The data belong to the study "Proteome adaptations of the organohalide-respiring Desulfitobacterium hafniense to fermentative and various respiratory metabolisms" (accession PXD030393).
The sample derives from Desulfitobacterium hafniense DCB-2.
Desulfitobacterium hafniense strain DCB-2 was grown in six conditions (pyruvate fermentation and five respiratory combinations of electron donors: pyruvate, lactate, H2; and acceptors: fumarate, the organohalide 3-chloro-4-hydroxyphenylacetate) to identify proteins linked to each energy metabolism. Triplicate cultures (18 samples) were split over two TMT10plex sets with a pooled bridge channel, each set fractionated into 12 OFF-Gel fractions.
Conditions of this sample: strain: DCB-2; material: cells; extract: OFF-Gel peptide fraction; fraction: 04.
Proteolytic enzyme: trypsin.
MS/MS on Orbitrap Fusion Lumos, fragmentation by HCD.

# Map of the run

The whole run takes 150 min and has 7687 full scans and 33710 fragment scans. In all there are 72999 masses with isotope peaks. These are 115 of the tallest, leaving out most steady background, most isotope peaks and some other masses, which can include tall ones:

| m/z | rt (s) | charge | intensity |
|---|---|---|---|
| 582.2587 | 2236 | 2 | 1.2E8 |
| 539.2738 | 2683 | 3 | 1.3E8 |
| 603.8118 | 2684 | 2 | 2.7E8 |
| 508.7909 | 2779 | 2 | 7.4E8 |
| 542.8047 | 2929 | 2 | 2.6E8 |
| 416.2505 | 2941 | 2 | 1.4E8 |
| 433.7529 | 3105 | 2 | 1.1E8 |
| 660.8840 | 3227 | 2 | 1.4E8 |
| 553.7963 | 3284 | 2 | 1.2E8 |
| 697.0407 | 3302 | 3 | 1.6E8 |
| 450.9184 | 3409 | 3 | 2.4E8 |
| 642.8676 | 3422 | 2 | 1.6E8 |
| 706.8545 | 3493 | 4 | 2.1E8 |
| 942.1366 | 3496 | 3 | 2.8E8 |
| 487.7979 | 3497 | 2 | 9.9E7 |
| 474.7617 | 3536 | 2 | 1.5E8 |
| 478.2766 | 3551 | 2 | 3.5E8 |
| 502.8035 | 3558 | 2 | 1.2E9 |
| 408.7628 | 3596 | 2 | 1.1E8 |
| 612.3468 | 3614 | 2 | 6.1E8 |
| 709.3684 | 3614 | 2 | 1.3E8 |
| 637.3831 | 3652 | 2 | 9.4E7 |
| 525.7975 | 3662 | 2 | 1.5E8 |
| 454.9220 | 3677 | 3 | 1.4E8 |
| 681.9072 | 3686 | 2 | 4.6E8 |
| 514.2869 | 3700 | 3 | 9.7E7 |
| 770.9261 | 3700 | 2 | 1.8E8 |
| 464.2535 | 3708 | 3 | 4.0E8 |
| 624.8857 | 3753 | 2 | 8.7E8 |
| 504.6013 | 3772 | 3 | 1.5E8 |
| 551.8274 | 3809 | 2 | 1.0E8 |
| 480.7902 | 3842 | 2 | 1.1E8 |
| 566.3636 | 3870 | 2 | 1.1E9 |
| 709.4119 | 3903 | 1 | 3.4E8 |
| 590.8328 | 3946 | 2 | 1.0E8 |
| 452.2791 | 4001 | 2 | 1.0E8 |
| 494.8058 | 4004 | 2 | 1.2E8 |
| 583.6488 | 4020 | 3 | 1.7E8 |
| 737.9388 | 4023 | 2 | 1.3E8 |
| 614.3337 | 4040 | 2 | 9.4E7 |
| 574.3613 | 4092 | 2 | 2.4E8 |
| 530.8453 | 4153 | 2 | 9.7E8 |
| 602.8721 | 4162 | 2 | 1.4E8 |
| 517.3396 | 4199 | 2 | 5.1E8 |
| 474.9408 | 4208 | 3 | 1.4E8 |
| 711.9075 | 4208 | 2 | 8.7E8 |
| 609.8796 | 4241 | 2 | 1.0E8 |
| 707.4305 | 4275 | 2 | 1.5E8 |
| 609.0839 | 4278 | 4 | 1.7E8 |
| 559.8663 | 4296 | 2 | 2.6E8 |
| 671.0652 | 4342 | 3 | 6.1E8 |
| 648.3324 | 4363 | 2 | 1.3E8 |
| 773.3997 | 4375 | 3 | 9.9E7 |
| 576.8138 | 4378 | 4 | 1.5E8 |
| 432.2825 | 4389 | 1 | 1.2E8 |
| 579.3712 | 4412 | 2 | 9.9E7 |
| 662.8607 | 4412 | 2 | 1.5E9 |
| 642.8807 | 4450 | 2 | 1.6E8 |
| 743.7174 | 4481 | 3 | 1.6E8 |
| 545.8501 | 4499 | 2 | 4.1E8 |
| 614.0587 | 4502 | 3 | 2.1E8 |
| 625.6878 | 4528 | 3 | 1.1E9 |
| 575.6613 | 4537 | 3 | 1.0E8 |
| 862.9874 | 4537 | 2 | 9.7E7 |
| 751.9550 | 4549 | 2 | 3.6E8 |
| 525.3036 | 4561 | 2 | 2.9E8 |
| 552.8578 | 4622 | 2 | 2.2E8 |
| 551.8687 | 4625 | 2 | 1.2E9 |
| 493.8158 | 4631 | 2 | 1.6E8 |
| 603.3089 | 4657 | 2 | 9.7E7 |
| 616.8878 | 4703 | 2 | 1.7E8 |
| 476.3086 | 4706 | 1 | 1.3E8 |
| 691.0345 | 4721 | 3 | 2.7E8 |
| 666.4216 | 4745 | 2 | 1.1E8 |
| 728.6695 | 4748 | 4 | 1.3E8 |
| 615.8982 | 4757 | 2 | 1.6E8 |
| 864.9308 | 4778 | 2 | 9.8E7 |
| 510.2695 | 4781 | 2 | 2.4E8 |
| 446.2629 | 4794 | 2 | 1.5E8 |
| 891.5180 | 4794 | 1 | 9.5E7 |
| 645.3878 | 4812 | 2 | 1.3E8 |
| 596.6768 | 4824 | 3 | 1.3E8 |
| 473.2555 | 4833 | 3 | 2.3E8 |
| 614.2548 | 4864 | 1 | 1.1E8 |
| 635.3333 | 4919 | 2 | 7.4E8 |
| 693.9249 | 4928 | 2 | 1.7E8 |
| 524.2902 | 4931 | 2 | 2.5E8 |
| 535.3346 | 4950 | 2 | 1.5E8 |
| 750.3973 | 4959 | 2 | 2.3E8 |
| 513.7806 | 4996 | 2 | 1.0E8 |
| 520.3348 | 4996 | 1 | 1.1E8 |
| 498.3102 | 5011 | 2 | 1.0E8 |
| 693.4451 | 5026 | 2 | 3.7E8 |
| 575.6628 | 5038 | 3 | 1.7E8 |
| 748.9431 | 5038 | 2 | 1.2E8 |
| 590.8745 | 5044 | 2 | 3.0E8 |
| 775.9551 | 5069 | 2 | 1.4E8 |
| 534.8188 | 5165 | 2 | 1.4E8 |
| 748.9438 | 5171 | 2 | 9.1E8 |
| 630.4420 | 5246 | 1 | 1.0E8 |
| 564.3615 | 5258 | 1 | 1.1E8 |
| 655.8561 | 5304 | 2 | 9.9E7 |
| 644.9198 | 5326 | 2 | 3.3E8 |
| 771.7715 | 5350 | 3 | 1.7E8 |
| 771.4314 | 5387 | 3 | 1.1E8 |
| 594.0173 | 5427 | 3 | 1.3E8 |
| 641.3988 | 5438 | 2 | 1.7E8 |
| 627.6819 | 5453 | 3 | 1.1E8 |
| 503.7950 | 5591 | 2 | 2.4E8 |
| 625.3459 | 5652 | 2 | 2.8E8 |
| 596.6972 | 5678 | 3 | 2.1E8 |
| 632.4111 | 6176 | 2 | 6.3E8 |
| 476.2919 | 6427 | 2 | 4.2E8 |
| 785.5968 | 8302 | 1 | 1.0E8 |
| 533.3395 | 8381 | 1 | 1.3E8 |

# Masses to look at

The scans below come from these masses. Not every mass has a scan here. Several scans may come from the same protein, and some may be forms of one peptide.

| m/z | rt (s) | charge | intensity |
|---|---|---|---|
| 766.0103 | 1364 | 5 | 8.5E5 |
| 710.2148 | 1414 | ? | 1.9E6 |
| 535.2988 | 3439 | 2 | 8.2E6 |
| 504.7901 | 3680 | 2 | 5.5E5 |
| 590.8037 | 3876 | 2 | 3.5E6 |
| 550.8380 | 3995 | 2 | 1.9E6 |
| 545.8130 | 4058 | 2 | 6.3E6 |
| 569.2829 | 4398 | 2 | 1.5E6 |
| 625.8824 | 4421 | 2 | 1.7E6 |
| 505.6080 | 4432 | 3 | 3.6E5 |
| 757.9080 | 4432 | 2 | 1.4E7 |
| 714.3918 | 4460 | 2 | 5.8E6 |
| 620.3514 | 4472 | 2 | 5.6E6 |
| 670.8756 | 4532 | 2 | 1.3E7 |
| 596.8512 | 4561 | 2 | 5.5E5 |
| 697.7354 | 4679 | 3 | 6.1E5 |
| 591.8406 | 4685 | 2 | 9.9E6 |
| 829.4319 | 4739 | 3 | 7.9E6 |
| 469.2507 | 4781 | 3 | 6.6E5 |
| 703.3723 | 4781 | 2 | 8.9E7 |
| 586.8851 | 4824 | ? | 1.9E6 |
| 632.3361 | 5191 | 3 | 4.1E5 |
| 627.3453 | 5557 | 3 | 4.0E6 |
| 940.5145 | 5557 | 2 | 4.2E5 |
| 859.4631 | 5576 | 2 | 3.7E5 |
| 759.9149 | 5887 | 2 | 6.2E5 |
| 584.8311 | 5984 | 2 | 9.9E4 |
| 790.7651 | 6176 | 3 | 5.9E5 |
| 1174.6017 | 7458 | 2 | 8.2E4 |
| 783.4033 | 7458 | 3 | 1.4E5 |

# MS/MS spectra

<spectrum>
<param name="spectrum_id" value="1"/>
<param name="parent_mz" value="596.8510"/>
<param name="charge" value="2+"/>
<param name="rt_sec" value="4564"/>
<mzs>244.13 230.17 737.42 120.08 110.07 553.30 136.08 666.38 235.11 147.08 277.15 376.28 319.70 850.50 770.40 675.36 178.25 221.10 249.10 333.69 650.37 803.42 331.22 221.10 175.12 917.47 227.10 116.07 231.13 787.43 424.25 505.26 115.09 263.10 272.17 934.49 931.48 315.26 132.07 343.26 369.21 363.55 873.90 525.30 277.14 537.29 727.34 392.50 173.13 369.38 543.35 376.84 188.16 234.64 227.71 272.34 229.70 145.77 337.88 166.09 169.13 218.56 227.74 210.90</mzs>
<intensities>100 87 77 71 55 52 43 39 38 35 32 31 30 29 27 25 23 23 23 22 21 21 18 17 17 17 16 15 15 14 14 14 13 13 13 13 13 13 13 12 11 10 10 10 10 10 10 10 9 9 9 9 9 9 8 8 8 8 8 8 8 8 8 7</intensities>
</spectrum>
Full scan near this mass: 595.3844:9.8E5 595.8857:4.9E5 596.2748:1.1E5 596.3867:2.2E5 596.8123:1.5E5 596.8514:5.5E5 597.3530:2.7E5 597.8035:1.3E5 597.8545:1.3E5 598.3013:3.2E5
Peak assignments: 244.13 y2; 230.17 intact tag; 737.42 b5; 110.07 immonium H; 553.30 b3; 666.38 b4; 147.08 y1; 850.50 b6; 333.69 b4^2; 227.10 y2-17; 424.25 b2; 369.21 b5^2; 525.30 a3
Sequences that fit:
#1 [TMT6plex]-GHEIALVPQ, probability 99%
Source protein: Nickel import system ATP-binding protein NikD (Dhaf_1274, B8G213)

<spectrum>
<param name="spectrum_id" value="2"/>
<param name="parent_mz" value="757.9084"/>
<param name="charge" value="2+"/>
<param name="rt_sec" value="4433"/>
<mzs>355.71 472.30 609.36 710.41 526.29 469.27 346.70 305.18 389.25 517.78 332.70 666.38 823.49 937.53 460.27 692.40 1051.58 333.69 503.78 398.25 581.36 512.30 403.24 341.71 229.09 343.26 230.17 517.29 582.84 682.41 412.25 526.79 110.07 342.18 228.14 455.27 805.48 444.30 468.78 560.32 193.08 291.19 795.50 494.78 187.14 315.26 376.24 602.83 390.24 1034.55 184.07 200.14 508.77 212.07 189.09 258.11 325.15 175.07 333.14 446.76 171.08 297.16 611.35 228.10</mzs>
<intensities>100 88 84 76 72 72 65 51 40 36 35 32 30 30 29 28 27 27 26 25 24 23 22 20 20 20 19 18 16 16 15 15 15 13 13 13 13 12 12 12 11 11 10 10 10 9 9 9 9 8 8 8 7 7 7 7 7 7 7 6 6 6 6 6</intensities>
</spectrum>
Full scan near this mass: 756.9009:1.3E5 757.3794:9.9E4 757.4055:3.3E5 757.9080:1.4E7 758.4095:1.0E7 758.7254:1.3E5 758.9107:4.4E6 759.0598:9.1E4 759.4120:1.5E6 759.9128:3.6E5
Peak assignments: 472.30 b2; 609.36 b3; 710.41 b4; 526.29 b7^2; 469.27 b6^2; 517.78 b7-17^2; 823.49 b5; 937.53 b6; 460.27 b6-18^2; 692.40 b4-18; 1051.58 b7; 581.36 a3; 229.09 int NN; 343.26 b1; 230.17 intact tag; 517.29 b7-18^2; 582.84 b8^2; 682.41 a4; 110.07 immonium H; 342.18 int INN; 228.14 int IN; 805.48 b5-18; 444.30 a2; 193.08 y2; 795.50 a5; 315.26 a1; 602.83 b9-17^2; 1034.55 b7-17; 200.14 int IN-28; 189.09 int TS; 175.07 y2-18; 333.14 y4-18; 171.08 int TS-18; 611.35 b9^2
Sequences that fit:
#1 [TMT6plex]-LEHTINNLGTSS, probability 99%
Source protein: Flagellin (Dhaf_4189, B8FTV4)

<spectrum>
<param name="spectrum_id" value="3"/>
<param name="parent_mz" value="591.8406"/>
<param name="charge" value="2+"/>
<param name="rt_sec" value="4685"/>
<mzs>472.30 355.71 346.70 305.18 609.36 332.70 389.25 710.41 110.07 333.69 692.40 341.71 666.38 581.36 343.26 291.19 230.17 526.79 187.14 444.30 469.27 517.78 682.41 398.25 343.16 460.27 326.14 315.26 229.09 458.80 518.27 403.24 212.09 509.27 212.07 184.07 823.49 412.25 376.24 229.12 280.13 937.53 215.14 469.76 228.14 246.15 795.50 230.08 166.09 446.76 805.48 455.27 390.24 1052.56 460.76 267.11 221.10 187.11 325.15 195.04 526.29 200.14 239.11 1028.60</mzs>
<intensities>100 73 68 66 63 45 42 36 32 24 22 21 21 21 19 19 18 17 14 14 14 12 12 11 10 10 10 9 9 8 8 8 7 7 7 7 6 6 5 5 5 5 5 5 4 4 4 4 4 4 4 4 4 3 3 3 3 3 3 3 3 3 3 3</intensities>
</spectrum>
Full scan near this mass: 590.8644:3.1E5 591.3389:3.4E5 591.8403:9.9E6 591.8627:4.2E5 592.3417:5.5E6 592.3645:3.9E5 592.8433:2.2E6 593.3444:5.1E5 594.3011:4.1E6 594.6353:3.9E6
Against scan 2, this peptide measures about 332.14 Da lighter. The peaks in common include that scan's b1, b2, b3, b4, b5, b6, b6^2 and b7^2.
Peak assignments: 472.30 b2; 355.71 b4^2; 346.70 b4-18^2; 609.36 b3; 710.41 b4; 110.07 immonium H; 692.40 b4-18; 581.36 a3; 343.26 b1; 230.17 intact tag; 187.14 int TI-28; 444.30 a2; 469.27 b6^2; 517.78 b7-17^2; 682.41 a4; 343.16 y3-17; 460.27 b6-18^2; 315.26 a1; 229.09 int NN; 403.24 b5-18^2; 823.49 b5; 412.25 b5^2; 229.12 y2-17; 937.53 b6; 215.14 int TI; 228.14 y2-18; 246.15 y2; 795.50 a5; 805.48 b5-18; 460.76 b6-17^2; 267.11 int EH; 221.10 int HT-18; 526.29 b7^2; 239.11 int HT
Sequences that fit:
#1 [TMT6plex]-LEHTINNL, probability 99%
Source protein: Flagellin (Dhaf_4189, B8FTV4)

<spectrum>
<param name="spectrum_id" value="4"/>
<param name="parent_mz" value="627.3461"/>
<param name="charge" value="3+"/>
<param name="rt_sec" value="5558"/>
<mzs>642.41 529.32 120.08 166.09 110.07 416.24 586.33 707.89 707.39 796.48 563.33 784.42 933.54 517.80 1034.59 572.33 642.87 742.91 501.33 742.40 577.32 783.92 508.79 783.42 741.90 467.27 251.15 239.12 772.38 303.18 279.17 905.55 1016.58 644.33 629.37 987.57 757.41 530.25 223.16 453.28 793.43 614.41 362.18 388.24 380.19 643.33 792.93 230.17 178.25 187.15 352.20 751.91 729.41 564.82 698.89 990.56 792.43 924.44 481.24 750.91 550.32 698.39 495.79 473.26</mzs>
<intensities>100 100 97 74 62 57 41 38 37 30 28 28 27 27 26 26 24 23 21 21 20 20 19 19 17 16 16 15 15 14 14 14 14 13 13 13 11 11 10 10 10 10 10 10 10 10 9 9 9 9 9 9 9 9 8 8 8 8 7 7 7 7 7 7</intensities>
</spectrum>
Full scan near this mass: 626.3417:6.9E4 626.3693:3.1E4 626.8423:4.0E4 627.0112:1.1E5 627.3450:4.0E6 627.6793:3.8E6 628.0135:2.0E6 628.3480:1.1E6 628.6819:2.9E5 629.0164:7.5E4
Peak assignments: 642.41 b4; 529.32 b3; 120.08 immonium F; 166.09 y1; 110.07 immonium H; 416.24 b2; 586.33 b9^2; 707.89 b11^2 iso1; 707.39 b11^2; 796.48 b6; 933.54 b7; 517.80 b8^2; 1034.59 b8; 642.87 b10^2; 742.91 b12-18^2 iso2; 501.33 a3; 742.40 b12-18^2 iso1; 577.32 b9-18^2; 508.79 b8-18^2; 741.90 b12-18^2; 467.27 b7^2; 251.15 int HL; 239.12 int HT; 279.17 y2; 905.55 a7; 1016.58 b8-18; 530.25 int PGHTH; 223.16 int HL-28; 453.28 int EILP; 793.43 b13-18^2 iso2; 614.41 a4; 362.18 int HLE-18; 388.24 a2; 380.19 int HLE; 643.33 int PGHTHL; 792.93 b13-18^2 iso1; 230.17 intact tag; 352.20 int THL; 698.89 b11-18^2 iso1; 792.43 b13-18^2; 481.24 int THLE; 750.91 b12^2; 698.39 b11-18^2
Sequences that fit:
#1 [TMT6plex]-GEILPGHTHLESTLF, probability 99%
Source protein: Cupin 2 conserved barrel domain protein (Dhaf_2888, B8FXJ2)

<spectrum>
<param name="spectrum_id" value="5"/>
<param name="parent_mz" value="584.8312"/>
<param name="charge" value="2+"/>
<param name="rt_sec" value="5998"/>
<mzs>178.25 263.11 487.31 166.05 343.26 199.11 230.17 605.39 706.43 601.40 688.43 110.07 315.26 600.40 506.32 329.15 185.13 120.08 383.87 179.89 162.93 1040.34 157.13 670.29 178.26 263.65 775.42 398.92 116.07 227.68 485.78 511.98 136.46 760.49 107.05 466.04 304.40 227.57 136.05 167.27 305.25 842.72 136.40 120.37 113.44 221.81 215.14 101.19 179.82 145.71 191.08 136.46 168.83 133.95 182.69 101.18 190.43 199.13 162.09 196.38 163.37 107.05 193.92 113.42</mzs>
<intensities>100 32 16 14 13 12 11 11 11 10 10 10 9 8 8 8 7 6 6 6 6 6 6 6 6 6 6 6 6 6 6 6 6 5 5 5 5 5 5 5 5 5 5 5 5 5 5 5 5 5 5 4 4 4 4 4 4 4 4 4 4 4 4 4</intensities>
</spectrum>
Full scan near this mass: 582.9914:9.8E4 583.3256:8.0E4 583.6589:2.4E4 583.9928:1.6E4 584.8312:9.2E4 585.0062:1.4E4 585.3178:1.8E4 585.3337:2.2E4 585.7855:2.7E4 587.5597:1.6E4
Peak assignments: 263.11 y2; 166.05 y1; 343.26 b1; 199.11 y2-64; 230.17 intact tag; 605.39 b3; 706.43 b4; 688.43 b4-18; 315.26 a1; 506.32 b2
Sequences that fit:
#1 [TMT6plex]-LYVTISPM[Oxidation], probability 99%
Source protein: Cupin 2 conserved barrel domain protein (Dhaf_2888, B8FXJ2)

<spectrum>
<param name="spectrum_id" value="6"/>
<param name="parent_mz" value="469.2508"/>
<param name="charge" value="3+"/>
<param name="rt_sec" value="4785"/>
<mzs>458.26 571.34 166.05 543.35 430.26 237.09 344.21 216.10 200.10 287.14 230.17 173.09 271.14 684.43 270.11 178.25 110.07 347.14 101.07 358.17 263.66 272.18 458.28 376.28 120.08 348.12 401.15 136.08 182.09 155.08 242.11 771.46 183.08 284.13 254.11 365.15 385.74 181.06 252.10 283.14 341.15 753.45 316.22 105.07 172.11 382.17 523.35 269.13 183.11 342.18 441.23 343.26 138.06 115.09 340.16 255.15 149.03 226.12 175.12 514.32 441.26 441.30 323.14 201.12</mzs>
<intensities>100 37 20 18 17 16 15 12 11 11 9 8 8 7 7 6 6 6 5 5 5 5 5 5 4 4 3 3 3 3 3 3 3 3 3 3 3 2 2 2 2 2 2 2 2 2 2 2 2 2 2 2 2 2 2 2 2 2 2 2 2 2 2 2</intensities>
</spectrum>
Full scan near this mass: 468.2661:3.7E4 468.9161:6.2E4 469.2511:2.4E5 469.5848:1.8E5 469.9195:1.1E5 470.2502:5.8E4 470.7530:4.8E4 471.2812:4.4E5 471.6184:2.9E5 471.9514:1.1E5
Peak assignments: 458.26 b2; 571.34 b3; 166.05 y1; 543.35 a3; 430.26 a2; 237.09 y2; 344.21 b1; 216.10 int SQ; 200.10 int QA; 287.14 int SQA; 230.17 intact tag; 173.09 y2-64; 271.14 int QAA; 684.43 b4; 347.14 y3-18; 101.07 immonium Q; 358.17 int SQAA; 348.12 y3-17; 771.46 b5; 365.15 y3; 753.45 b5-18; 316.22 a1; 172.11 int QA-28; 269.13 int SQA-18; 183.11 int LS-18; 342.18 int AAQA; 441.23 b2-17; 201.12 int LS
Sequences that fit:
#1 [TMT6plex]-NNILSQAAQAM[Oxidation], probability 99%
Source protein: Flagellin (Dhaf_4189, B8FTV4)

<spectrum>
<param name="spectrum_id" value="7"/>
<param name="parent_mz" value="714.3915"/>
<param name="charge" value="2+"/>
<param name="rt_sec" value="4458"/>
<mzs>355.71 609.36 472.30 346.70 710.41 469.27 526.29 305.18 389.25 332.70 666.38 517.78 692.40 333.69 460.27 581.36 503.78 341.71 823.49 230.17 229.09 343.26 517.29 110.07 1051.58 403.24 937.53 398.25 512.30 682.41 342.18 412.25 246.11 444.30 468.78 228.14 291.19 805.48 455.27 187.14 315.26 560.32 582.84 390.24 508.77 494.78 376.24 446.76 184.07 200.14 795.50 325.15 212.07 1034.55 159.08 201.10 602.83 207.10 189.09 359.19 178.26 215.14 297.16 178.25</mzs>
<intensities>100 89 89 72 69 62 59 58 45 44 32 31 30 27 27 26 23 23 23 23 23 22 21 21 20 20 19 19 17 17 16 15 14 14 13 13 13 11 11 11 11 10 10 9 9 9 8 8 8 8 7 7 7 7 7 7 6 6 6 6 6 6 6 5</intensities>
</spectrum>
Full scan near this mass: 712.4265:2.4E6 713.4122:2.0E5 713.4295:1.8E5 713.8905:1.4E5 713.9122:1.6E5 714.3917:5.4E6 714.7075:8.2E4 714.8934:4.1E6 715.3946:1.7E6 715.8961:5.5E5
Compared with scan 2, this peptide measures about 87.03 Da lighter. Recurring here: scan 2's b3, b4, b5, b6, b6^2, b7, b7^2 and b8^2.
Peak assignments: 609.36 b3; 472.30 b2; 710.41 b4; 469.27 b6^2; 526.29 b7^2; 517.78 b7-17^2; 692.40 b4-18; 460.27 b6-18^2; 581.36 a3; 823.49 b5; 230.17 intact tag; 229.09 int NN; 343.26 b1; 517.29 b7-18^2; 110.07 immonium H; 1051.58 b7; 403.24 b5-18^2; 937.53 b6; 682.41 a4; 342.18 int INN; 412.25 b5^2; 246.11 y3-18; 444.30 a2; 228.14 int IN; 805.48 b5-18; 187.14 int TI-28; 315.26 a1; 582.84 b8^2; 200.14 int IN-28; 795.50 a5; 1034.55 b7-17; 159.08 int GT; 201.10 int NN-28; 602.83 b9-17^2; 207.10 y2; 189.09 y2-18; 359.19 y4-18; 215.14 int TI
Sequences that fit:
#1 [TMT6plex]-LEHTINNLGTS, probability 99%
Source protein: Flagellin (Dhaf_4189, B8FTV4)

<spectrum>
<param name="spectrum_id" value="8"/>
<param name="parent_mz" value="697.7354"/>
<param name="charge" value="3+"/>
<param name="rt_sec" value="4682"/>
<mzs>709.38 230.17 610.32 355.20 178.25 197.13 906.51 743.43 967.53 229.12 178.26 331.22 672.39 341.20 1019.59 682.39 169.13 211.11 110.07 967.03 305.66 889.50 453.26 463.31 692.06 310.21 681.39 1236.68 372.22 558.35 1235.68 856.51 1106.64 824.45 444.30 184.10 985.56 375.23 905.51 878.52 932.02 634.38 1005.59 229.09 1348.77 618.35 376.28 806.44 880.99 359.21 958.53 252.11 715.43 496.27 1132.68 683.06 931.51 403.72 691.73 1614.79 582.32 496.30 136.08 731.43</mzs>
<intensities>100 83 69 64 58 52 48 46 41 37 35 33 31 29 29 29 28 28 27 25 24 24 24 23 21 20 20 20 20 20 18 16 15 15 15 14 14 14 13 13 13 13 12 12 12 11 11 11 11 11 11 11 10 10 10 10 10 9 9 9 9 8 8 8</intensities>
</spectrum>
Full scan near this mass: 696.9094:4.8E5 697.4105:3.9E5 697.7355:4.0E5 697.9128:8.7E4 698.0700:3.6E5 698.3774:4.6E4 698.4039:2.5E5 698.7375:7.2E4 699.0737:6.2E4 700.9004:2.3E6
Peak assignments: 230.17 intact tag; 743.43 b5; 331.22 b1; 672.39 b4; 889.50 y6-17; 463.31 y2; 692.06 p-17^3; 310.21 y3^2; 1236.68 y9 iso1; 558.35 b3; 1235.68 y9; 856.51 b6; 1106.64 y8; 824.45 y13^2; 444.30 b2; 985.56 b7; 1005.59 y7; 1348.77 y10; 618.35 y9^2; 376.28 y1; 806.44 b13-17^2; 880.99 y14^2; 715.43 a5; 691.73 p-18^3; 731.43 y4-17
Sequences that fit:
#1 [TMT6plex]-TINNAIETVSAERSK[TMT6plex], probability 99%
Source protein: Flagellin (Dhaf_4189, B8FTV4)

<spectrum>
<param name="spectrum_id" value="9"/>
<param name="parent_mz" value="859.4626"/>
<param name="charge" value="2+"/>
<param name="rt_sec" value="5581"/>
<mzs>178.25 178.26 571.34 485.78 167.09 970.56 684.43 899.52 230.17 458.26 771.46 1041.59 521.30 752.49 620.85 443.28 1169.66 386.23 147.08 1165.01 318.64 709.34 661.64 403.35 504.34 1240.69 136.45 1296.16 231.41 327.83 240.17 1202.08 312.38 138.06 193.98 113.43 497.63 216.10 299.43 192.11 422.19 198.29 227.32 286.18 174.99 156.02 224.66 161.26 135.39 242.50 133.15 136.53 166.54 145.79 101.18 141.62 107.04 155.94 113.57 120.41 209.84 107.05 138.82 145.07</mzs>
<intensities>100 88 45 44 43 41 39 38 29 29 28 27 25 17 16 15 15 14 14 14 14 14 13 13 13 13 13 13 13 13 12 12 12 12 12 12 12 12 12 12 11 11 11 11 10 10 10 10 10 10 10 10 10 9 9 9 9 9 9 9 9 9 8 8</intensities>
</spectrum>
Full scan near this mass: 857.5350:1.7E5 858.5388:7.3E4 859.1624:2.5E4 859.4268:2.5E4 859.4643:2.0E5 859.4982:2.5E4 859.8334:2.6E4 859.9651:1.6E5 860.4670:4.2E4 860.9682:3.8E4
Compared with scan 6, the neutral mass is about 312.18 Da heavier. The peaks in common include that scan's b2, b3, b4 and b5.
Peak assignments: 571.34 b3; 970.56 b7; 684.43 b4; 899.52 b6; 230.17 intact tag; 458.26 b2; 771.46 b5; 1041.59 b8; 1169.66 b9; 147.08 y1; 1240.69 b10
Sequences that fit:
#1 [TMT6plex]-NNILSQAAQAM[Oxidation]LAQ, probability 99%
Source protein: Flagellin (Dhaf_4189, B8FTV4)

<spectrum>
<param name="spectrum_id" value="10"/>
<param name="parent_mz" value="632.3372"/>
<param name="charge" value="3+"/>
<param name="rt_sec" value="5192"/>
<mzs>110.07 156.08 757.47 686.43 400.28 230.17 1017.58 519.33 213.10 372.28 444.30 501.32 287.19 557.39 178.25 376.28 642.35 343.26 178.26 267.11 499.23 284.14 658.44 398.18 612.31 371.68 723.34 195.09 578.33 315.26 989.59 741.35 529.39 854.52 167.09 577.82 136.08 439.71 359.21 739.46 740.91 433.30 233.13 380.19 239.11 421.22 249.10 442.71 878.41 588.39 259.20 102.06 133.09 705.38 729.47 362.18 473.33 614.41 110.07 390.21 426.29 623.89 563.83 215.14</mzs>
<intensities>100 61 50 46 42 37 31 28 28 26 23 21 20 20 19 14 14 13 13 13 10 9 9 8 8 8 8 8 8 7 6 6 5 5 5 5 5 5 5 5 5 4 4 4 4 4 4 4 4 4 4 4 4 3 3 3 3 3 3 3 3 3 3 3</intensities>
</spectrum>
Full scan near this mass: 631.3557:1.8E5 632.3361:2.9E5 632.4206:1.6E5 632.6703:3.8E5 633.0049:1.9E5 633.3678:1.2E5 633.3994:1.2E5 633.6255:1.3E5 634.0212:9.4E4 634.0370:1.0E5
Peak assignments: 110.07 immonium H; 156.08 y1; 757.47 b5; 686.43 b4; 230.17 intact tag; 1017.58 b7; 213.10 y2; 444.30 b2; 557.39 b3; 642.35 b9^2; 343.26 b1; 267.11 int HE; 499.23 y5; 284.14 y3; 658.44 a4; 398.18 y4; 612.31 y6; 723.34 y7-18; 195.09 y2-18; 315.26 a1; 989.59 a7; 741.35 y7; 529.39 a3; 854.52 b6; 577.82 b8^2; 136.08 immonium Y; 439.71 y8^2; 739.46 b5-18; 380.19 int HEL; 239.11 int HE-28; 249.10 int HE-18; 878.41 y8; 102.06 immonium E; 729.47 a5; 362.18 int HEL-18; 426.29 b2-18; 215.14 int TI
Sequences that fit:
#1 [TMT6plex]-ITIEAPYHELTNAGH, probability 99%
Source protein: Anaerobic ribonucleoside-triphosphate reductase (Dhaf_0351, B8G1P5)

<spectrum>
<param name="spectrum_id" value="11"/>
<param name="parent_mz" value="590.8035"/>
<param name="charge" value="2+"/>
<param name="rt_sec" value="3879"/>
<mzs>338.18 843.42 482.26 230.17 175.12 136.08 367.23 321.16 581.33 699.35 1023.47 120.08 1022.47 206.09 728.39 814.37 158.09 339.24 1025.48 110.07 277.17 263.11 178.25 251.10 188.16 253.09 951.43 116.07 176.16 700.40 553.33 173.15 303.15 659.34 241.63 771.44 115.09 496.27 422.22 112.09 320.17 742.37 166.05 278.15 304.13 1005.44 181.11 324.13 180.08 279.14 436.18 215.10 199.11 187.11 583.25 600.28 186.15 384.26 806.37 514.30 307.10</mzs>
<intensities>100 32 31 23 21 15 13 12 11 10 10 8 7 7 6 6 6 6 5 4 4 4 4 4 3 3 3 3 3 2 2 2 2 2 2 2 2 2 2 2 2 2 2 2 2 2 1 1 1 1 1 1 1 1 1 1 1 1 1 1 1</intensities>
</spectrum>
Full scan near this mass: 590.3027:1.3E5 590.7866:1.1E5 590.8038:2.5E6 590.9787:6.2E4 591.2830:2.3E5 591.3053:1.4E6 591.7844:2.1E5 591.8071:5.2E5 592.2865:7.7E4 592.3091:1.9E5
Peak assignments: 338.18 y2; 843.42 b5; 482.26 b2; 230.17 intact tag; 175.12 y1; 136.08 immonium Y; 367.23 b1; 321.16 y2-17; 581.33 b3; 699.35 y5; 120.08 immonium F; 728.39 b4; 814.37 y6; 158.09 y1-17; 339.24 a1; 110.07 immonium H; 700.40 a4; 553.33 a3; 422.22 b5^2; 112.09 immonium R-17; 320.17 y2-18; 436.18 y3-17; 215.10 int DV; 187.11 int DV-28; 583.25 y4-17; 600.28 y4
Sequences that fit:
#1 [TMT6plex]-HDVFDYR, probability 99%
Source protein: DUF5412 domain-containing protein (Dhaf_2395, B8FTJ0)

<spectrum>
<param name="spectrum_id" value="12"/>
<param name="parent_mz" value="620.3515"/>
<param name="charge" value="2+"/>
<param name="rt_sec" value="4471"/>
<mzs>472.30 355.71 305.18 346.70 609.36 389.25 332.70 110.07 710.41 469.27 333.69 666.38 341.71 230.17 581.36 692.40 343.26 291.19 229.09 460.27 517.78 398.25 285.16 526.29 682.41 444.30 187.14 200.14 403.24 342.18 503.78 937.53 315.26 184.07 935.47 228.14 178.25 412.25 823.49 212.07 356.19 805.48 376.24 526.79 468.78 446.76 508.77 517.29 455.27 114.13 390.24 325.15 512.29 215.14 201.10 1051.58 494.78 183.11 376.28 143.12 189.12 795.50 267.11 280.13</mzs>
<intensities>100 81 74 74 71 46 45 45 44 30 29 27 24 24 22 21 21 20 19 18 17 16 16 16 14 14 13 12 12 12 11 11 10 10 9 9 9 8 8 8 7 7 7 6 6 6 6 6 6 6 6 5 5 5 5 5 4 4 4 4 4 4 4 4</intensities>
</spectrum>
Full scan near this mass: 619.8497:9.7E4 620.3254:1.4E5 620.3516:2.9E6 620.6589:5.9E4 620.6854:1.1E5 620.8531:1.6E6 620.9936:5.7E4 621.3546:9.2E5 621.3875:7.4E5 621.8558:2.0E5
Compared with scan 3, this peptide measures about 57.02 Da heavier. Shared peaks include that scan's b3, b4, b4^2, b5, b5^2, b6, b6^2 and b7^2.
Peak assignments: 472.30 b2; 355.71 b4^2; 346.70 b4-18^2; 609.36 b3; 110.07 immonium H; 710.41 b4; 469.27 b6^2; 230.17 intact tag; 581.36 a3; 692.40 b4-18; 343.26 b1; 229.09 int NN; 460.27 b6-18^2; 517.78 b7-17^2; 285.16 y3-18; 526.29 b7^2; 682.41 a4; 444.30 a2; 187.14 int TI-28; 200.14 int IN-28; 403.24 b5-18^2; 342.18 int INN; 937.53 b6; 315.26 a1; 228.14 int IN; 412.25 b5^2; 823.49 b5; 805.48 b5-18; 517.29 b7-18^2; 215.14 int TI; 201.10 int NN-28; 1051.58 b7; 189.12 y2; 795.50 a5; 267.11 int EH
Sequences that fit:
#1 [TMT6plex]-LEHTINNLG, probability 99%
Source protein: Flagellin (Dhaf_4189, B8FTV4)

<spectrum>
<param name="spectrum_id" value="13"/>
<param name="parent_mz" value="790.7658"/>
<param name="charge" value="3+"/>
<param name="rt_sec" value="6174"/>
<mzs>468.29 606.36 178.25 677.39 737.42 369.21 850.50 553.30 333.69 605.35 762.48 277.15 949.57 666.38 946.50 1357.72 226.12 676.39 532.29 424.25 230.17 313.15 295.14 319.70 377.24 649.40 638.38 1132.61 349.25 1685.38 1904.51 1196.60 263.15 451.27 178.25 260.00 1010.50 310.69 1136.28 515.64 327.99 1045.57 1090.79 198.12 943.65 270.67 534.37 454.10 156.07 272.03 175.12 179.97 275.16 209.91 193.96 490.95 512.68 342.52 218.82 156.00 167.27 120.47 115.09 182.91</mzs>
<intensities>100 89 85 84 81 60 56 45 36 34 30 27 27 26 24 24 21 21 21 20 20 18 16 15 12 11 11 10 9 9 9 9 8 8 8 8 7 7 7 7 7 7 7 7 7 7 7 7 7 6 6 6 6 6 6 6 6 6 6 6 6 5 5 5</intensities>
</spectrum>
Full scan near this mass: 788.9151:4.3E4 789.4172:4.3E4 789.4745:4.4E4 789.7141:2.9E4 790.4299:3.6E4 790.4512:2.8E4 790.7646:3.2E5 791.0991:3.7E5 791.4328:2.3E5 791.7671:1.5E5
Against scan 1, this peptide measures about 1177.59 Da heavier. Recurring here: scan 1's b2, b3, b4, b4^2, b5, b5^2 and b6.
Peak assignments: 468.29 y4-64; 737.42 b5; 369.21 b5^2; 850.50 b6; 553.30 b3; 333.69 b4^2; 277.15 b3^2; 949.57 b7; 666.38 b4; 946.50 y8-64; 1357.72 y12-64; 532.29 y4; 424.25 b2; 230.17 intact tag; 313.15 int PQS; 295.14 int PQS-18; 638.38 a4; 1132.61 y10-64; 1196.60 y10; 1010.50 y8; 1045.57 y9-64; 175.12 y1
Sequences that fit:
#1 [TMT6plex]-GHEIALVPQSVSYLDPLM[Oxidation]R, probability 99%
Source protein: Nickel import system ATP-binding protein NikD (Dhaf_1274, B8G213)

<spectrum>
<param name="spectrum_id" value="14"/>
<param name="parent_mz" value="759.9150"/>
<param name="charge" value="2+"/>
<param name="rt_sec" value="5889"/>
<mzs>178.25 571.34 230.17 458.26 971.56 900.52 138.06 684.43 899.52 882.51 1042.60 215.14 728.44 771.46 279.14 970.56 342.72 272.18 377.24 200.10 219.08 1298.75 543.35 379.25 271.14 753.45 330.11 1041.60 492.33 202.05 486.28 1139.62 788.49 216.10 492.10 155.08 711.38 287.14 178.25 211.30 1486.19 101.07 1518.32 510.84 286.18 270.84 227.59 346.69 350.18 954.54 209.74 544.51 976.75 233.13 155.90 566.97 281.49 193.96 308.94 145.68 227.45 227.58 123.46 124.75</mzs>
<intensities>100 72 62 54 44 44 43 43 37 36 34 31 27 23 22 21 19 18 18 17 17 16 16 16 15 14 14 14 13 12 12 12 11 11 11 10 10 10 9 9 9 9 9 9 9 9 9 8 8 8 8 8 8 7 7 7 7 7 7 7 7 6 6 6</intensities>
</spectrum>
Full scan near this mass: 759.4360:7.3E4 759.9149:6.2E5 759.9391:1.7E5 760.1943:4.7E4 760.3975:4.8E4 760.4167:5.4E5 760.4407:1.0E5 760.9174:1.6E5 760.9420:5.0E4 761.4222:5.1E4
Relative to scan 6, the neutral mass is about 113.08 Da heavier. Shared peaks include scan 6's b2, b3, b4 and b5. Moved by the same mass: scan 6's y1 to 279.14 (y2 here), y2 to 350.18 (y3 here).
Peak assignments: 571.34 b3; 230.17 intact tag; 458.26 b2; 684.43 b4; 899.52 b6; 215.14 y2-64; 771.46 b5; 279.14 y2; 970.56 b7; 543.35 a3; 271.14 int QAA; 753.45 b5-18; 1041.60 b8; 287.14 int SQA; 101.07 immonium Q; 286.18 y3-64; 350.18 y3
Sequences that fit:
#1 [TMT6plex]-NNILSQAAQAM[Oxidation]L, probability 99%
Source protein: Flagellin (Dhaf_4189, B8FTV4)

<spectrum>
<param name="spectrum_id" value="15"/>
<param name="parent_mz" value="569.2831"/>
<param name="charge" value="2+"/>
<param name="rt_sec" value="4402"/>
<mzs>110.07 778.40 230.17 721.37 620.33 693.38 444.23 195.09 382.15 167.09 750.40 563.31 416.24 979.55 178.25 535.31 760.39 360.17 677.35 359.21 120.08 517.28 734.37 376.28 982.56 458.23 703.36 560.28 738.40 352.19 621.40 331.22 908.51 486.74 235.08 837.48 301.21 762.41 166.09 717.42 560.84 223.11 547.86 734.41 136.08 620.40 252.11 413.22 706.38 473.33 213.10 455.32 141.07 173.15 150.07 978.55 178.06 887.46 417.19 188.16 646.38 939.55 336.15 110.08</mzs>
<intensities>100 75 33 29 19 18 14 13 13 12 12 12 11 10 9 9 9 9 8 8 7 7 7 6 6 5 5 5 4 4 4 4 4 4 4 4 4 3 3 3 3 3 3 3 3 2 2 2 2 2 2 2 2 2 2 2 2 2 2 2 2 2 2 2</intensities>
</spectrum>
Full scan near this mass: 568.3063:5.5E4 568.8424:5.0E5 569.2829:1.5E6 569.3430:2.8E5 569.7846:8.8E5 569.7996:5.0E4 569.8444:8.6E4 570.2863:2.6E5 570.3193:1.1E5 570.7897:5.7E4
Peak assignments: 110.07 immonium H; 778.40 b6; 230.17 intact tag; 721.37 b5; 620.33 b4; 693.38 a5; 195.09 int GH; 167.09 int GH-28; 750.40 a6; 563.31 b3; 416.24 b2; 535.31 a3; 760.39 b6-18; 360.17 y3; 359.21 b1; 120.08 immonium F; 458.23 b7^2; 703.36 b5-18; 560.28 p-18^2; 331.22 a1; 486.74 b8^2; 166.09 y1; 223.11 y2; 252.11 int GHG; 417.19 y4
Sequences that fit:
#1 [TMT6plex]-EGFGTGHGF, probability 99%
Source protein: Anaerobic ribonucleoside-triphosphate reductase (Dhaf_0351, B8G1P5)

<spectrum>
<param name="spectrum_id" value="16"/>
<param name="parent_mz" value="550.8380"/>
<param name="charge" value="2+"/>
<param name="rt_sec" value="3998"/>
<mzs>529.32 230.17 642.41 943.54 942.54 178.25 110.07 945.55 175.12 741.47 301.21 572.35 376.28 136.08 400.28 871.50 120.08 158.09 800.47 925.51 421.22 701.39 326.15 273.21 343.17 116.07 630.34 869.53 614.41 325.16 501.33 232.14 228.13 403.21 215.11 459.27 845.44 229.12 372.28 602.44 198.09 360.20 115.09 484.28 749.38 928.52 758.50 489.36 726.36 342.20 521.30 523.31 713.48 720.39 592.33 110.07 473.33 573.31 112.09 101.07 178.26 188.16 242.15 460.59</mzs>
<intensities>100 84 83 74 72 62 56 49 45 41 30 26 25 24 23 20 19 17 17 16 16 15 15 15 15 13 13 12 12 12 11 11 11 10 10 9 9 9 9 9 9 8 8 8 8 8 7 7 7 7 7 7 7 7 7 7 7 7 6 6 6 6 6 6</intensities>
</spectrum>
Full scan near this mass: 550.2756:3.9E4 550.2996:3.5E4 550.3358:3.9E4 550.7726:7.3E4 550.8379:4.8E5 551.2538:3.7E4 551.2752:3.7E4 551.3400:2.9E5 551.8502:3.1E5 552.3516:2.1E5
Peak assignments: 529.32 b3; 230.17 intact tag; 642.41 b4; 175.12 y1; 741.47 b5; 301.21 b1; 572.35 y5; 400.28 b2; 158.09 y1-17; 800.47 y7; 701.39 y6; 273.21 a1; 343.17 y3-17; 869.53 b6; 614.41 a4; 501.33 a3; 232.14 y2; 215.11 y2-17; 459.27 y4; 372.28 a2; 360.20 y3; 342.20 int VEI; 713.48 a5; 112.09 immonium R-17; 101.07 immonium Q
Sequences that fit:
#1 [TMT6plex]-AVEIVQGR, probability 99%
Source protein: Probable nicotinate-nucleotide pyrophosphorylase [carboxylating] (Dhaf_0158, B8FZE3)

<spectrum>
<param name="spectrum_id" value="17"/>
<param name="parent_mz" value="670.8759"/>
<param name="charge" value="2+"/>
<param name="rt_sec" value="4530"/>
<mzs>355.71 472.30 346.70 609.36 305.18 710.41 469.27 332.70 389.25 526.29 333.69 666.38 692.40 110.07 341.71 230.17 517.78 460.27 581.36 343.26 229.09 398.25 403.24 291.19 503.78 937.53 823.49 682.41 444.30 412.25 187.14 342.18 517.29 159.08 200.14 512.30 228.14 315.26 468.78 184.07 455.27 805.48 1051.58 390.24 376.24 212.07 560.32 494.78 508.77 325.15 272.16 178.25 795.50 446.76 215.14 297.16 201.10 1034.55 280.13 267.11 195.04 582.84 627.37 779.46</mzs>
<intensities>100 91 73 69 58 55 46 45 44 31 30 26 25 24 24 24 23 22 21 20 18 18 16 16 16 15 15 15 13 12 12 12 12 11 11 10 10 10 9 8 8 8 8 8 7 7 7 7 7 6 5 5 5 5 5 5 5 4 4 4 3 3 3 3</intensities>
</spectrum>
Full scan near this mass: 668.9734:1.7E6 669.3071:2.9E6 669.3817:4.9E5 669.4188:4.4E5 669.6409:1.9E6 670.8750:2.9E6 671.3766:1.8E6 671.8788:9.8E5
Relative to scan 7, the neutral mass is about 87.03 Da lighter. Recurring here: scan 7's b4, b5, b5^2, b6, b6^2, b7, b7^2 and b8^2.
Peak assignments: 472.30 b2; 609.36 b3; 710.41 b4; 469.27 b6^2; 526.29 b7^2; 692.40 b4-18; 110.07 immonium H; 230.17 intact tag; 517.78 b7-17^2; 460.27 b6-18^2; 581.36 a3; 343.26 b1; 229.09 int NN; 403.24 b5-18^2; 937.53 b6; 823.49 b5; 682.41 a4; 444.30 a2; 412.25 b5^2; 187.14 int TI-28; 342.18 int INN; 517.29 b7-18^2; 159.08 y2-18; 200.14 int IN-28; 228.14 int IN; 315.26 a1; 805.48 b5-18; 1051.58 b7; 272.16 y3-18; 795.50 a5; 215.14 int TI; 201.10 int NN-28; 1034.55 b7-17; 267.11 int EH; 582.84 b8^2
Sequences that fit:
#1 [TMT6plex]-LEHTINNLGT, probability 99%
Source protein: Flagellin (Dhaf_4189, B8FTV4)

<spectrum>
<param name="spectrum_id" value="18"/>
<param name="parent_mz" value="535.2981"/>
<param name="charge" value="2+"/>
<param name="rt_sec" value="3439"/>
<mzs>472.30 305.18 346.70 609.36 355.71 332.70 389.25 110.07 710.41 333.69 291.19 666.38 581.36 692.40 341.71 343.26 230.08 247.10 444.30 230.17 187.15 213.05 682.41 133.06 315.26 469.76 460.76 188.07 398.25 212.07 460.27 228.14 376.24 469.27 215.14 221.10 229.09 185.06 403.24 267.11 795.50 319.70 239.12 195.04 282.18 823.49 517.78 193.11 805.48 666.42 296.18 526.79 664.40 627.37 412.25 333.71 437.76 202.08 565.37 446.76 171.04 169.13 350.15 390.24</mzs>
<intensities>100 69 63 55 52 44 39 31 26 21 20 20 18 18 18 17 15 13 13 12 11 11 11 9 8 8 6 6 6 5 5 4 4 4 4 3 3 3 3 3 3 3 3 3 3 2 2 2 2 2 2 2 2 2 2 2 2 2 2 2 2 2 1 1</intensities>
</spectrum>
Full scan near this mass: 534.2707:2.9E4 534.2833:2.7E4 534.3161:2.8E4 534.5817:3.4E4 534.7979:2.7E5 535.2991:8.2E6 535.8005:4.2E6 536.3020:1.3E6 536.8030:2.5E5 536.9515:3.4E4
Against scan 3, the neutral mass is about 113.09 Da lighter. The peaks in common include that scan's b1, b2, b3, b4, b4^2, b5, b5^2 and b6^2. Shifted by that mass: that scan's y2 to 133.06 (y1 here).
Peak assignments: 472.30 b2; 346.70 b4-18^2; 609.36 b3; 355.71 b4^2; 110.07 immonium H; 710.41 b4; 581.36 a3; 692.40 b4-18; 343.26 b1; 230.08 y2-17; 247.10 y2; 444.30 a2; 230.17 intact tag; 187.15 int TI-28; 682.41 a4; 133.06 y1; 315.26 a1; 460.76 b6-17^2; 460.27 b6-18^2; 228.14 int IN; 469.27 b6^2; 215.14 int TI; 221.10 int HT-18; 229.09 y2-18; 403.24 b5-18^2; 267.11 int EH; 795.50 a5; 239.12 int HT; 823.49 b5; 805.48 b5-18; 526.79 p-17^2; 412.25 b5^2
Sequences that fit:
#1 [TMT6plex]-LEHTINN, probability 98%
Source protein: Flagellin (Dhaf_4189, B8FTV4)

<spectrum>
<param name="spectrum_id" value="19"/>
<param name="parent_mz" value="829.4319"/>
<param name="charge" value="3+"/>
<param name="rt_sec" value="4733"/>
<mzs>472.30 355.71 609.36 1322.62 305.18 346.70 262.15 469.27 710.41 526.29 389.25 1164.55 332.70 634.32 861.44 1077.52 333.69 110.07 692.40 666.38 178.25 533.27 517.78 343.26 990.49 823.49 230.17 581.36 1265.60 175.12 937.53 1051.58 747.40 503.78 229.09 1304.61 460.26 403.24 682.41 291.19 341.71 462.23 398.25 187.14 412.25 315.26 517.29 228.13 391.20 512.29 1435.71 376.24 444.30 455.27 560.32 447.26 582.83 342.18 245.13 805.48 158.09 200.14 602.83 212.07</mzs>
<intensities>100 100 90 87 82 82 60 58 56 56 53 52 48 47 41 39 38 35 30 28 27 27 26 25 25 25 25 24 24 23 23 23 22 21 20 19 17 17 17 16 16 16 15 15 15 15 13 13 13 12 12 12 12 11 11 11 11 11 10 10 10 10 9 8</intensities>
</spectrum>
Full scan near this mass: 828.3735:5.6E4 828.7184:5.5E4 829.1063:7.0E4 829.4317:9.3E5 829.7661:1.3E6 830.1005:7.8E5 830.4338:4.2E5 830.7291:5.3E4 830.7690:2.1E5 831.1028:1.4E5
Compared with scan 2, this peptide measures about 971.47 Da heavier. Recurring here: scan 2's b3, b4, b5, b6, b6^2, b7, b7^2 and b8^2. Moved by the same mass: scan 2's y2 to 1164.55 (y11 here).
Peak assignments: 472.30 b2; 355.71 b4^2; 609.36 b3; 1322.62 y13; 305.18 b3^2; 346.70 b4-18^2; 262.15 y2; 469.27 b6^2; 710.41 b4; 526.29 b7^2; 1164.55 y11; 634.32 y6; 861.44 y8; 1077.52 y10; 110.07 immonium H; 692.40 b4-18; 533.27 y5; 517.78 b7-17^2; 343.26 b1; 990.49 y9; 823.49 b5; 230.17 intact tag; 581.36 a3; 1265.60 y12; 175.12 y1; 937.53 b6; 1051.58 b7; 747.40 y7; 229.09 int NN; 1304.61 y13-18; 460.26 b6-18^2; 403.24 b5-18^2; 682.41 a4; 462.23 y4; 412.25 b5^2; 315.26 a1; 517.29 b7-18^2; 228.13 int IN; 391.20 y3; 1435.71 y14; 444.30 a2; 582.83 b8^2; 342.18 int INN; 245.13 y2-17; 805.48 b5-18; 158.09 y1-17; 200.14 int IN-28; 602.83 b9-17^2
Sequences that fit:
#1 [TMT6plex]-LEHTINNLGTSSENLTAAESR, probability 99%
Source protein: Flagellin (Dhaf_4189, B8FTV4)

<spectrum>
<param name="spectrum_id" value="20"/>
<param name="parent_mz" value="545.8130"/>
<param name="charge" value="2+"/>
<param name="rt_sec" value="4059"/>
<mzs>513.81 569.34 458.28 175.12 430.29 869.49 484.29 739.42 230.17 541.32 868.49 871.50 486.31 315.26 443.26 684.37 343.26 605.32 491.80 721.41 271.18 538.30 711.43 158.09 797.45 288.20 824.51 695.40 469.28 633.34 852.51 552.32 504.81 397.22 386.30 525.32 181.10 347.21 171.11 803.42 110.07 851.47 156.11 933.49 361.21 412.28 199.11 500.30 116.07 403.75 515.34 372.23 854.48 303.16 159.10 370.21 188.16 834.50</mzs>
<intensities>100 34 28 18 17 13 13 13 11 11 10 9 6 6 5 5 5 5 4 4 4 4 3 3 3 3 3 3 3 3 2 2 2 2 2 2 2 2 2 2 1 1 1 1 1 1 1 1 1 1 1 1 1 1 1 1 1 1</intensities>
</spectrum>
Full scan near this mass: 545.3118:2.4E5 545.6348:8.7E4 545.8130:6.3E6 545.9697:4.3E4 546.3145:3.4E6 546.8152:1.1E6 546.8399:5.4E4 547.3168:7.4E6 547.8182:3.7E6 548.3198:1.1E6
Peak assignments: 513.81 p-64^2; 569.34 y5-64; 458.28 b2; 175.12 y1; 430.29 a2; 739.42 b5-64; 230.17 intact tag; 541.32 b3-64; 486.31 y4; 315.26 a1; 684.37 y6-64; 343.26 b1; 605.32 b3; 271.18 y2-17; 158.09 y1-17; 288.20 y2; 469.28 y4-17; 633.34 y5; 852.51 b6-64; 803.42 b5; 372.23 y3-17
Sequences that fit:
#1 [TMT6plex]-LDM[Oxidation]PTIR, probability 99%
Source protein: Anaerobic ribonucleoside-triphosphate reductase (Dhaf_0351, B8G1P5)

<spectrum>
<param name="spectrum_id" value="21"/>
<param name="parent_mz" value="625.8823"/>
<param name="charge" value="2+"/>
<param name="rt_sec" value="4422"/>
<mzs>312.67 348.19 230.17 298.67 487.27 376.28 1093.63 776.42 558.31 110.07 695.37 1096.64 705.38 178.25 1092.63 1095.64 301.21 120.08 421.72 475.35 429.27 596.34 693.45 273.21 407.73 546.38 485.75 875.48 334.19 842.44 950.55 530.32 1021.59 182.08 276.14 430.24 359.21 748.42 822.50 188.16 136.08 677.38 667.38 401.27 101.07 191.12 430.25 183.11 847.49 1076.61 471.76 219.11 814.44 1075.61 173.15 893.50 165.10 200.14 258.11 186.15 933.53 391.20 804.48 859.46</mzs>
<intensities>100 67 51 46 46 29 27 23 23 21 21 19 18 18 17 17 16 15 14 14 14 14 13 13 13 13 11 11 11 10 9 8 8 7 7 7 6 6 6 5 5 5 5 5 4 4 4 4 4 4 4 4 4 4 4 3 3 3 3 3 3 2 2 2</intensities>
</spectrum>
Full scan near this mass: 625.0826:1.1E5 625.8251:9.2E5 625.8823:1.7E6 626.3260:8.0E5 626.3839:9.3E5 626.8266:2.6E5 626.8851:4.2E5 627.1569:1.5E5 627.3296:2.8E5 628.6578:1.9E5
Peak assignments: 230.17 intact tag; 376.28 y1; 776.42 b5; 558.31 b3; 705.38 b4; 301.21 b1; 120.08 immonium F; 475.35 y2; 429.27 b2; 693.45 y4; 273.21 a1; 546.38 y3; 875.48 b6; 950.55 y6; 530.32 a3; 748.42 a5; 822.50 y5; 677.38 a4; 401.27 a2; 101.07 immonium Q; 847.49 a6; 933.53 y6-17; 804.48 y5-18
Sequences that fit:
#1 [TMT6plex]-AQEFAVK[TMT6plex], probability 99%
Source protein: Anaerobic ribonucleoside-triphosphate reductase (Dhaf_0351, B8G1P5)

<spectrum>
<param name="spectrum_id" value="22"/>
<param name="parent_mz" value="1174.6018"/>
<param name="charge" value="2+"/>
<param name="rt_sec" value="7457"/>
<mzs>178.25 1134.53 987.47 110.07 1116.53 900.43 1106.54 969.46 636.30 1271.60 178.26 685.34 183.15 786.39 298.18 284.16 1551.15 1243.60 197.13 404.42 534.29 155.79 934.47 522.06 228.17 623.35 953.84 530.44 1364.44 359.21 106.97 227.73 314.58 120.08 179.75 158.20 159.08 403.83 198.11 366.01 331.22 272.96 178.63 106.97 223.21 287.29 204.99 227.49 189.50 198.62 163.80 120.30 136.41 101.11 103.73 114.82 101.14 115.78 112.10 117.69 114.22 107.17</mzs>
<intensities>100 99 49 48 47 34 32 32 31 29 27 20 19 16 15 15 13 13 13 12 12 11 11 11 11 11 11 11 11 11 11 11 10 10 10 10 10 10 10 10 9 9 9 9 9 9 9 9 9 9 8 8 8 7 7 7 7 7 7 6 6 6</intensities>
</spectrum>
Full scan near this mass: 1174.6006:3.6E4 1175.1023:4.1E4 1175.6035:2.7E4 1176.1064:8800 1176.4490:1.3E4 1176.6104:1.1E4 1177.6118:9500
Peak assignments: 1134.53 b7; 987.47 b6; 110.07 immonium H; 1116.53 b7-18; 900.43 b5; 1106.54 a7; 969.46 b6-18; 1271.60 b8; 685.34 b3; 786.39 b4; 298.18 int PIS; 284.16 int PVS; 1243.60 a8; 534.29 y5; 359.21 b1; 120.08 immonium F; 331.22 a1
Sequences that fit:
#1 [TMT6plex]-EYYTNSFHIPVSFPISAF, probability 90%
Source protein: Anaerobic ribonucleoside-triphosphate reductase (Dhaf_0351, B8G1P5)

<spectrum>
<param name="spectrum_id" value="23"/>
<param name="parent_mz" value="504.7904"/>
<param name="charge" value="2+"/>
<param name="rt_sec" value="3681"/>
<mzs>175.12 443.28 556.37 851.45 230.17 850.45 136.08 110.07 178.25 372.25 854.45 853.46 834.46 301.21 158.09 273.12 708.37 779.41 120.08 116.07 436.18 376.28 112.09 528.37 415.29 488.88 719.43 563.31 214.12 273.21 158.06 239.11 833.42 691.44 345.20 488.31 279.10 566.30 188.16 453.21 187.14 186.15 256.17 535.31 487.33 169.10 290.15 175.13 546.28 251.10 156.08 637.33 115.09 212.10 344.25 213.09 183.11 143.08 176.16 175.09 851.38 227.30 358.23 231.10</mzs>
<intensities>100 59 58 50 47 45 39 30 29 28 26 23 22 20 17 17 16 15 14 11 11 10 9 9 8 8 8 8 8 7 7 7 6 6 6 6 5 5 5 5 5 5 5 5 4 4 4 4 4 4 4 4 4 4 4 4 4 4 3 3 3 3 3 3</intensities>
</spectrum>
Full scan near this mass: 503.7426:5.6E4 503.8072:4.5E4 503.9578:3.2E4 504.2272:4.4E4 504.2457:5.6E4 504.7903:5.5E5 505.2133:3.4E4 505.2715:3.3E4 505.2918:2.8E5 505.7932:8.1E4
Peak assignments: 175.12 y1; 443.28 b3; 556.37 b4; 230.17 intact tag; 136.08 immonium Y; 372.25 b2; 834.46 b6; 301.21 b1; 158.09 y1-17; 273.12 y2-17; 708.37 y6; 436.18 y3-17; 112.09 immonium R-17; 528.37 a4; 415.29 a3; 719.43 b5; 273.21 a1; 691.44 a5; 279.10 int YD; 566.30 y4; 453.21 y3; 256.17 int AAL; 290.15 y2; 251.10 int YD-28; 637.33 y5; 115.09 int AA-28; 344.25 a2; 143.08 int AA
Sequences that fit:
#1 [TMT6plex]-AAALYDR, probability 99%
Source protein: Uncharacterized protein (Dhaf_0672, B8FVV1)

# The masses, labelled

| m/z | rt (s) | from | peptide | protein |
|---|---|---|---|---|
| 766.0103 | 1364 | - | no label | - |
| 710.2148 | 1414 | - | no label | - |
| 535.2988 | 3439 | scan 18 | [TMT6plex]-LEHTINN | Flagellin (B8FTV4) |
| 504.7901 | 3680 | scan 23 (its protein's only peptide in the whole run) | [TMT6plex]-AAALYDR | Uncharacterized protein (B8FVV1) (rests on one peptide) |
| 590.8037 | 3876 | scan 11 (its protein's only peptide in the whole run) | [TMT6plex]-HDVFDYR | DUF5412 domain-containing protein (B8FTJ0) (rests on one peptide) |
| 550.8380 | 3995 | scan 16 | [TMT6plex]-AVEIVQGR | Probable nicotinate-nucleotide pyrophosphorylase [carboxylating] (B8FZE3) |
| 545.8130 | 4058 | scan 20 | [TMT6plex]-LDM[Oxidation]PTIR | Anaerobic ribonucleoside-triphosphate reductase (B8G1P5) |
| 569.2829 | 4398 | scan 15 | [TMT6plex]-EGFGTGHGF | Anaerobic ribonucleoside-triphosphate reductase (B8G1P5) |
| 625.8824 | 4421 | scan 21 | [TMT6plex]-AQEFAVK[TMT6plex] | Anaerobic ribonucleoside-triphosphate reductase (B8G1P5) |
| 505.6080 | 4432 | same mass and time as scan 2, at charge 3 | [TMT6plex]-LEHTINNLGTSS | Flagellin (B8FTV4) |
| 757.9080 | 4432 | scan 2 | [TMT6plex]-LEHTINNLGTSS | Flagellin (B8FTV4) |
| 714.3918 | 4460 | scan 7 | [TMT6plex]-LEHTINNLGTS | Flagellin (B8FTV4) |
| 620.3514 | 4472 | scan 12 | [TMT6plex]-LEHTINNLG | Flagellin (B8FTV4) |
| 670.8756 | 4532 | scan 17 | [TMT6plex]-LEHTINNLGT | Flagellin (B8FTV4) |
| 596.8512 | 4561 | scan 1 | [TMT6plex]-GHEIALVPQ | Nickel import system ATP-binding protein NikD (B8G213) |
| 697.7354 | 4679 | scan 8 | [TMT6plex]-TINNAIETVSAERSK[TMT6plex] | Flagellin (B8FTV4) |
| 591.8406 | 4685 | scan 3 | [TMT6plex]-LEHTINNL | Flagellin (B8FTV4) |
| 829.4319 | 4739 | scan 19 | [TMT6plex]-LEHTINNLGTSSENLTAAESR | Flagellin (B8FTV4) |
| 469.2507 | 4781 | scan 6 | [TMT6plex]-NNILSQAAQAM[Oxidation] | Flagellin (B8FTV4) |
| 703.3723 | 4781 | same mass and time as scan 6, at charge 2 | [TMT6plex]-NNILSQAAQAM[Oxidation] | Flagellin (B8FTV4) |
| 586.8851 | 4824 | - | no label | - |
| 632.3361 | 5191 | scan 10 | [TMT6plex]-ITIEAPYHELTNAGH | Anaerobic ribonucleoside-triphosphate reductase (B8G1P5) |
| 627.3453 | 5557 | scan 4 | [TMT6plex]-GEILPGHTHLESTLF | Cupin 2 conserved barrel domain protein (B8FXJ2) |
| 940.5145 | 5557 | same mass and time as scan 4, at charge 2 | [TMT6plex]-GEILPGHTHLESTLF | Cupin 2 conserved barrel domain protein (B8FXJ2) |
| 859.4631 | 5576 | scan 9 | [TMT6plex]-NNILSQAAQAM[Oxidation]LAQ | Flagellin (B8FTV4) |
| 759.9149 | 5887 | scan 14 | [TMT6plex]-NNILSQAAQAM[Oxidation]L | Flagellin (B8FTV4) |
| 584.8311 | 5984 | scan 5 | [TMT6plex]-LYVTISPM[Oxidation] | Cupin 2 conserved barrel domain protein (B8FXJ2) |
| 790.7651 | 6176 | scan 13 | [TMT6plex]-GHEIALVPQSVSYLDPLM[Oxidation]R | Nickel import system ATP-binding protein NikD (B8G213) |
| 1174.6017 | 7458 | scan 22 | [TMT6plex]-EYYTNSFHIPVSFPISAF | Anaerobic ribonucleoside-triphosphate reductase (B8G1P5) |
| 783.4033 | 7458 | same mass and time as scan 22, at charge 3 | [TMT6plex]-EYYTNSFHIPVSFPISAF | Anaerobic ribonucleoside-triphosphate reductase (B8G1P5) |

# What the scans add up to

- Scans 1 and 13: 2 peptides of Nickel import system ATP-binding protein NikD (Dhaf_1274, B8G213). These scans cover residues 89-107 of its 303 residues.
- Scans 2, 3, 6, 7, 8, 9, 12, 14, 17, 18 and 19: 11 peptides of Flagellin (Dhaf_4189, B8FTV4). These scans cover residues 301-315, 323-343 and 359-372 of its 385 residues.
- Scans 4 and 5: 2 peptides of Cupin 2 conserved barrel domain protein (Dhaf_2888, B8FXJ2). These scans cover residues 38-52 and 97-104 of its 115 residues.
- Scans 10, 15, 20, 21 and 22: 5 peptides of Anaerobic ribonucleoside-triphosphate reductase (Dhaf_0351, B8G1P5). These scans cover residues 189-197, 310-316, 318-324, 644-661 and 664-678 of its 789 residues.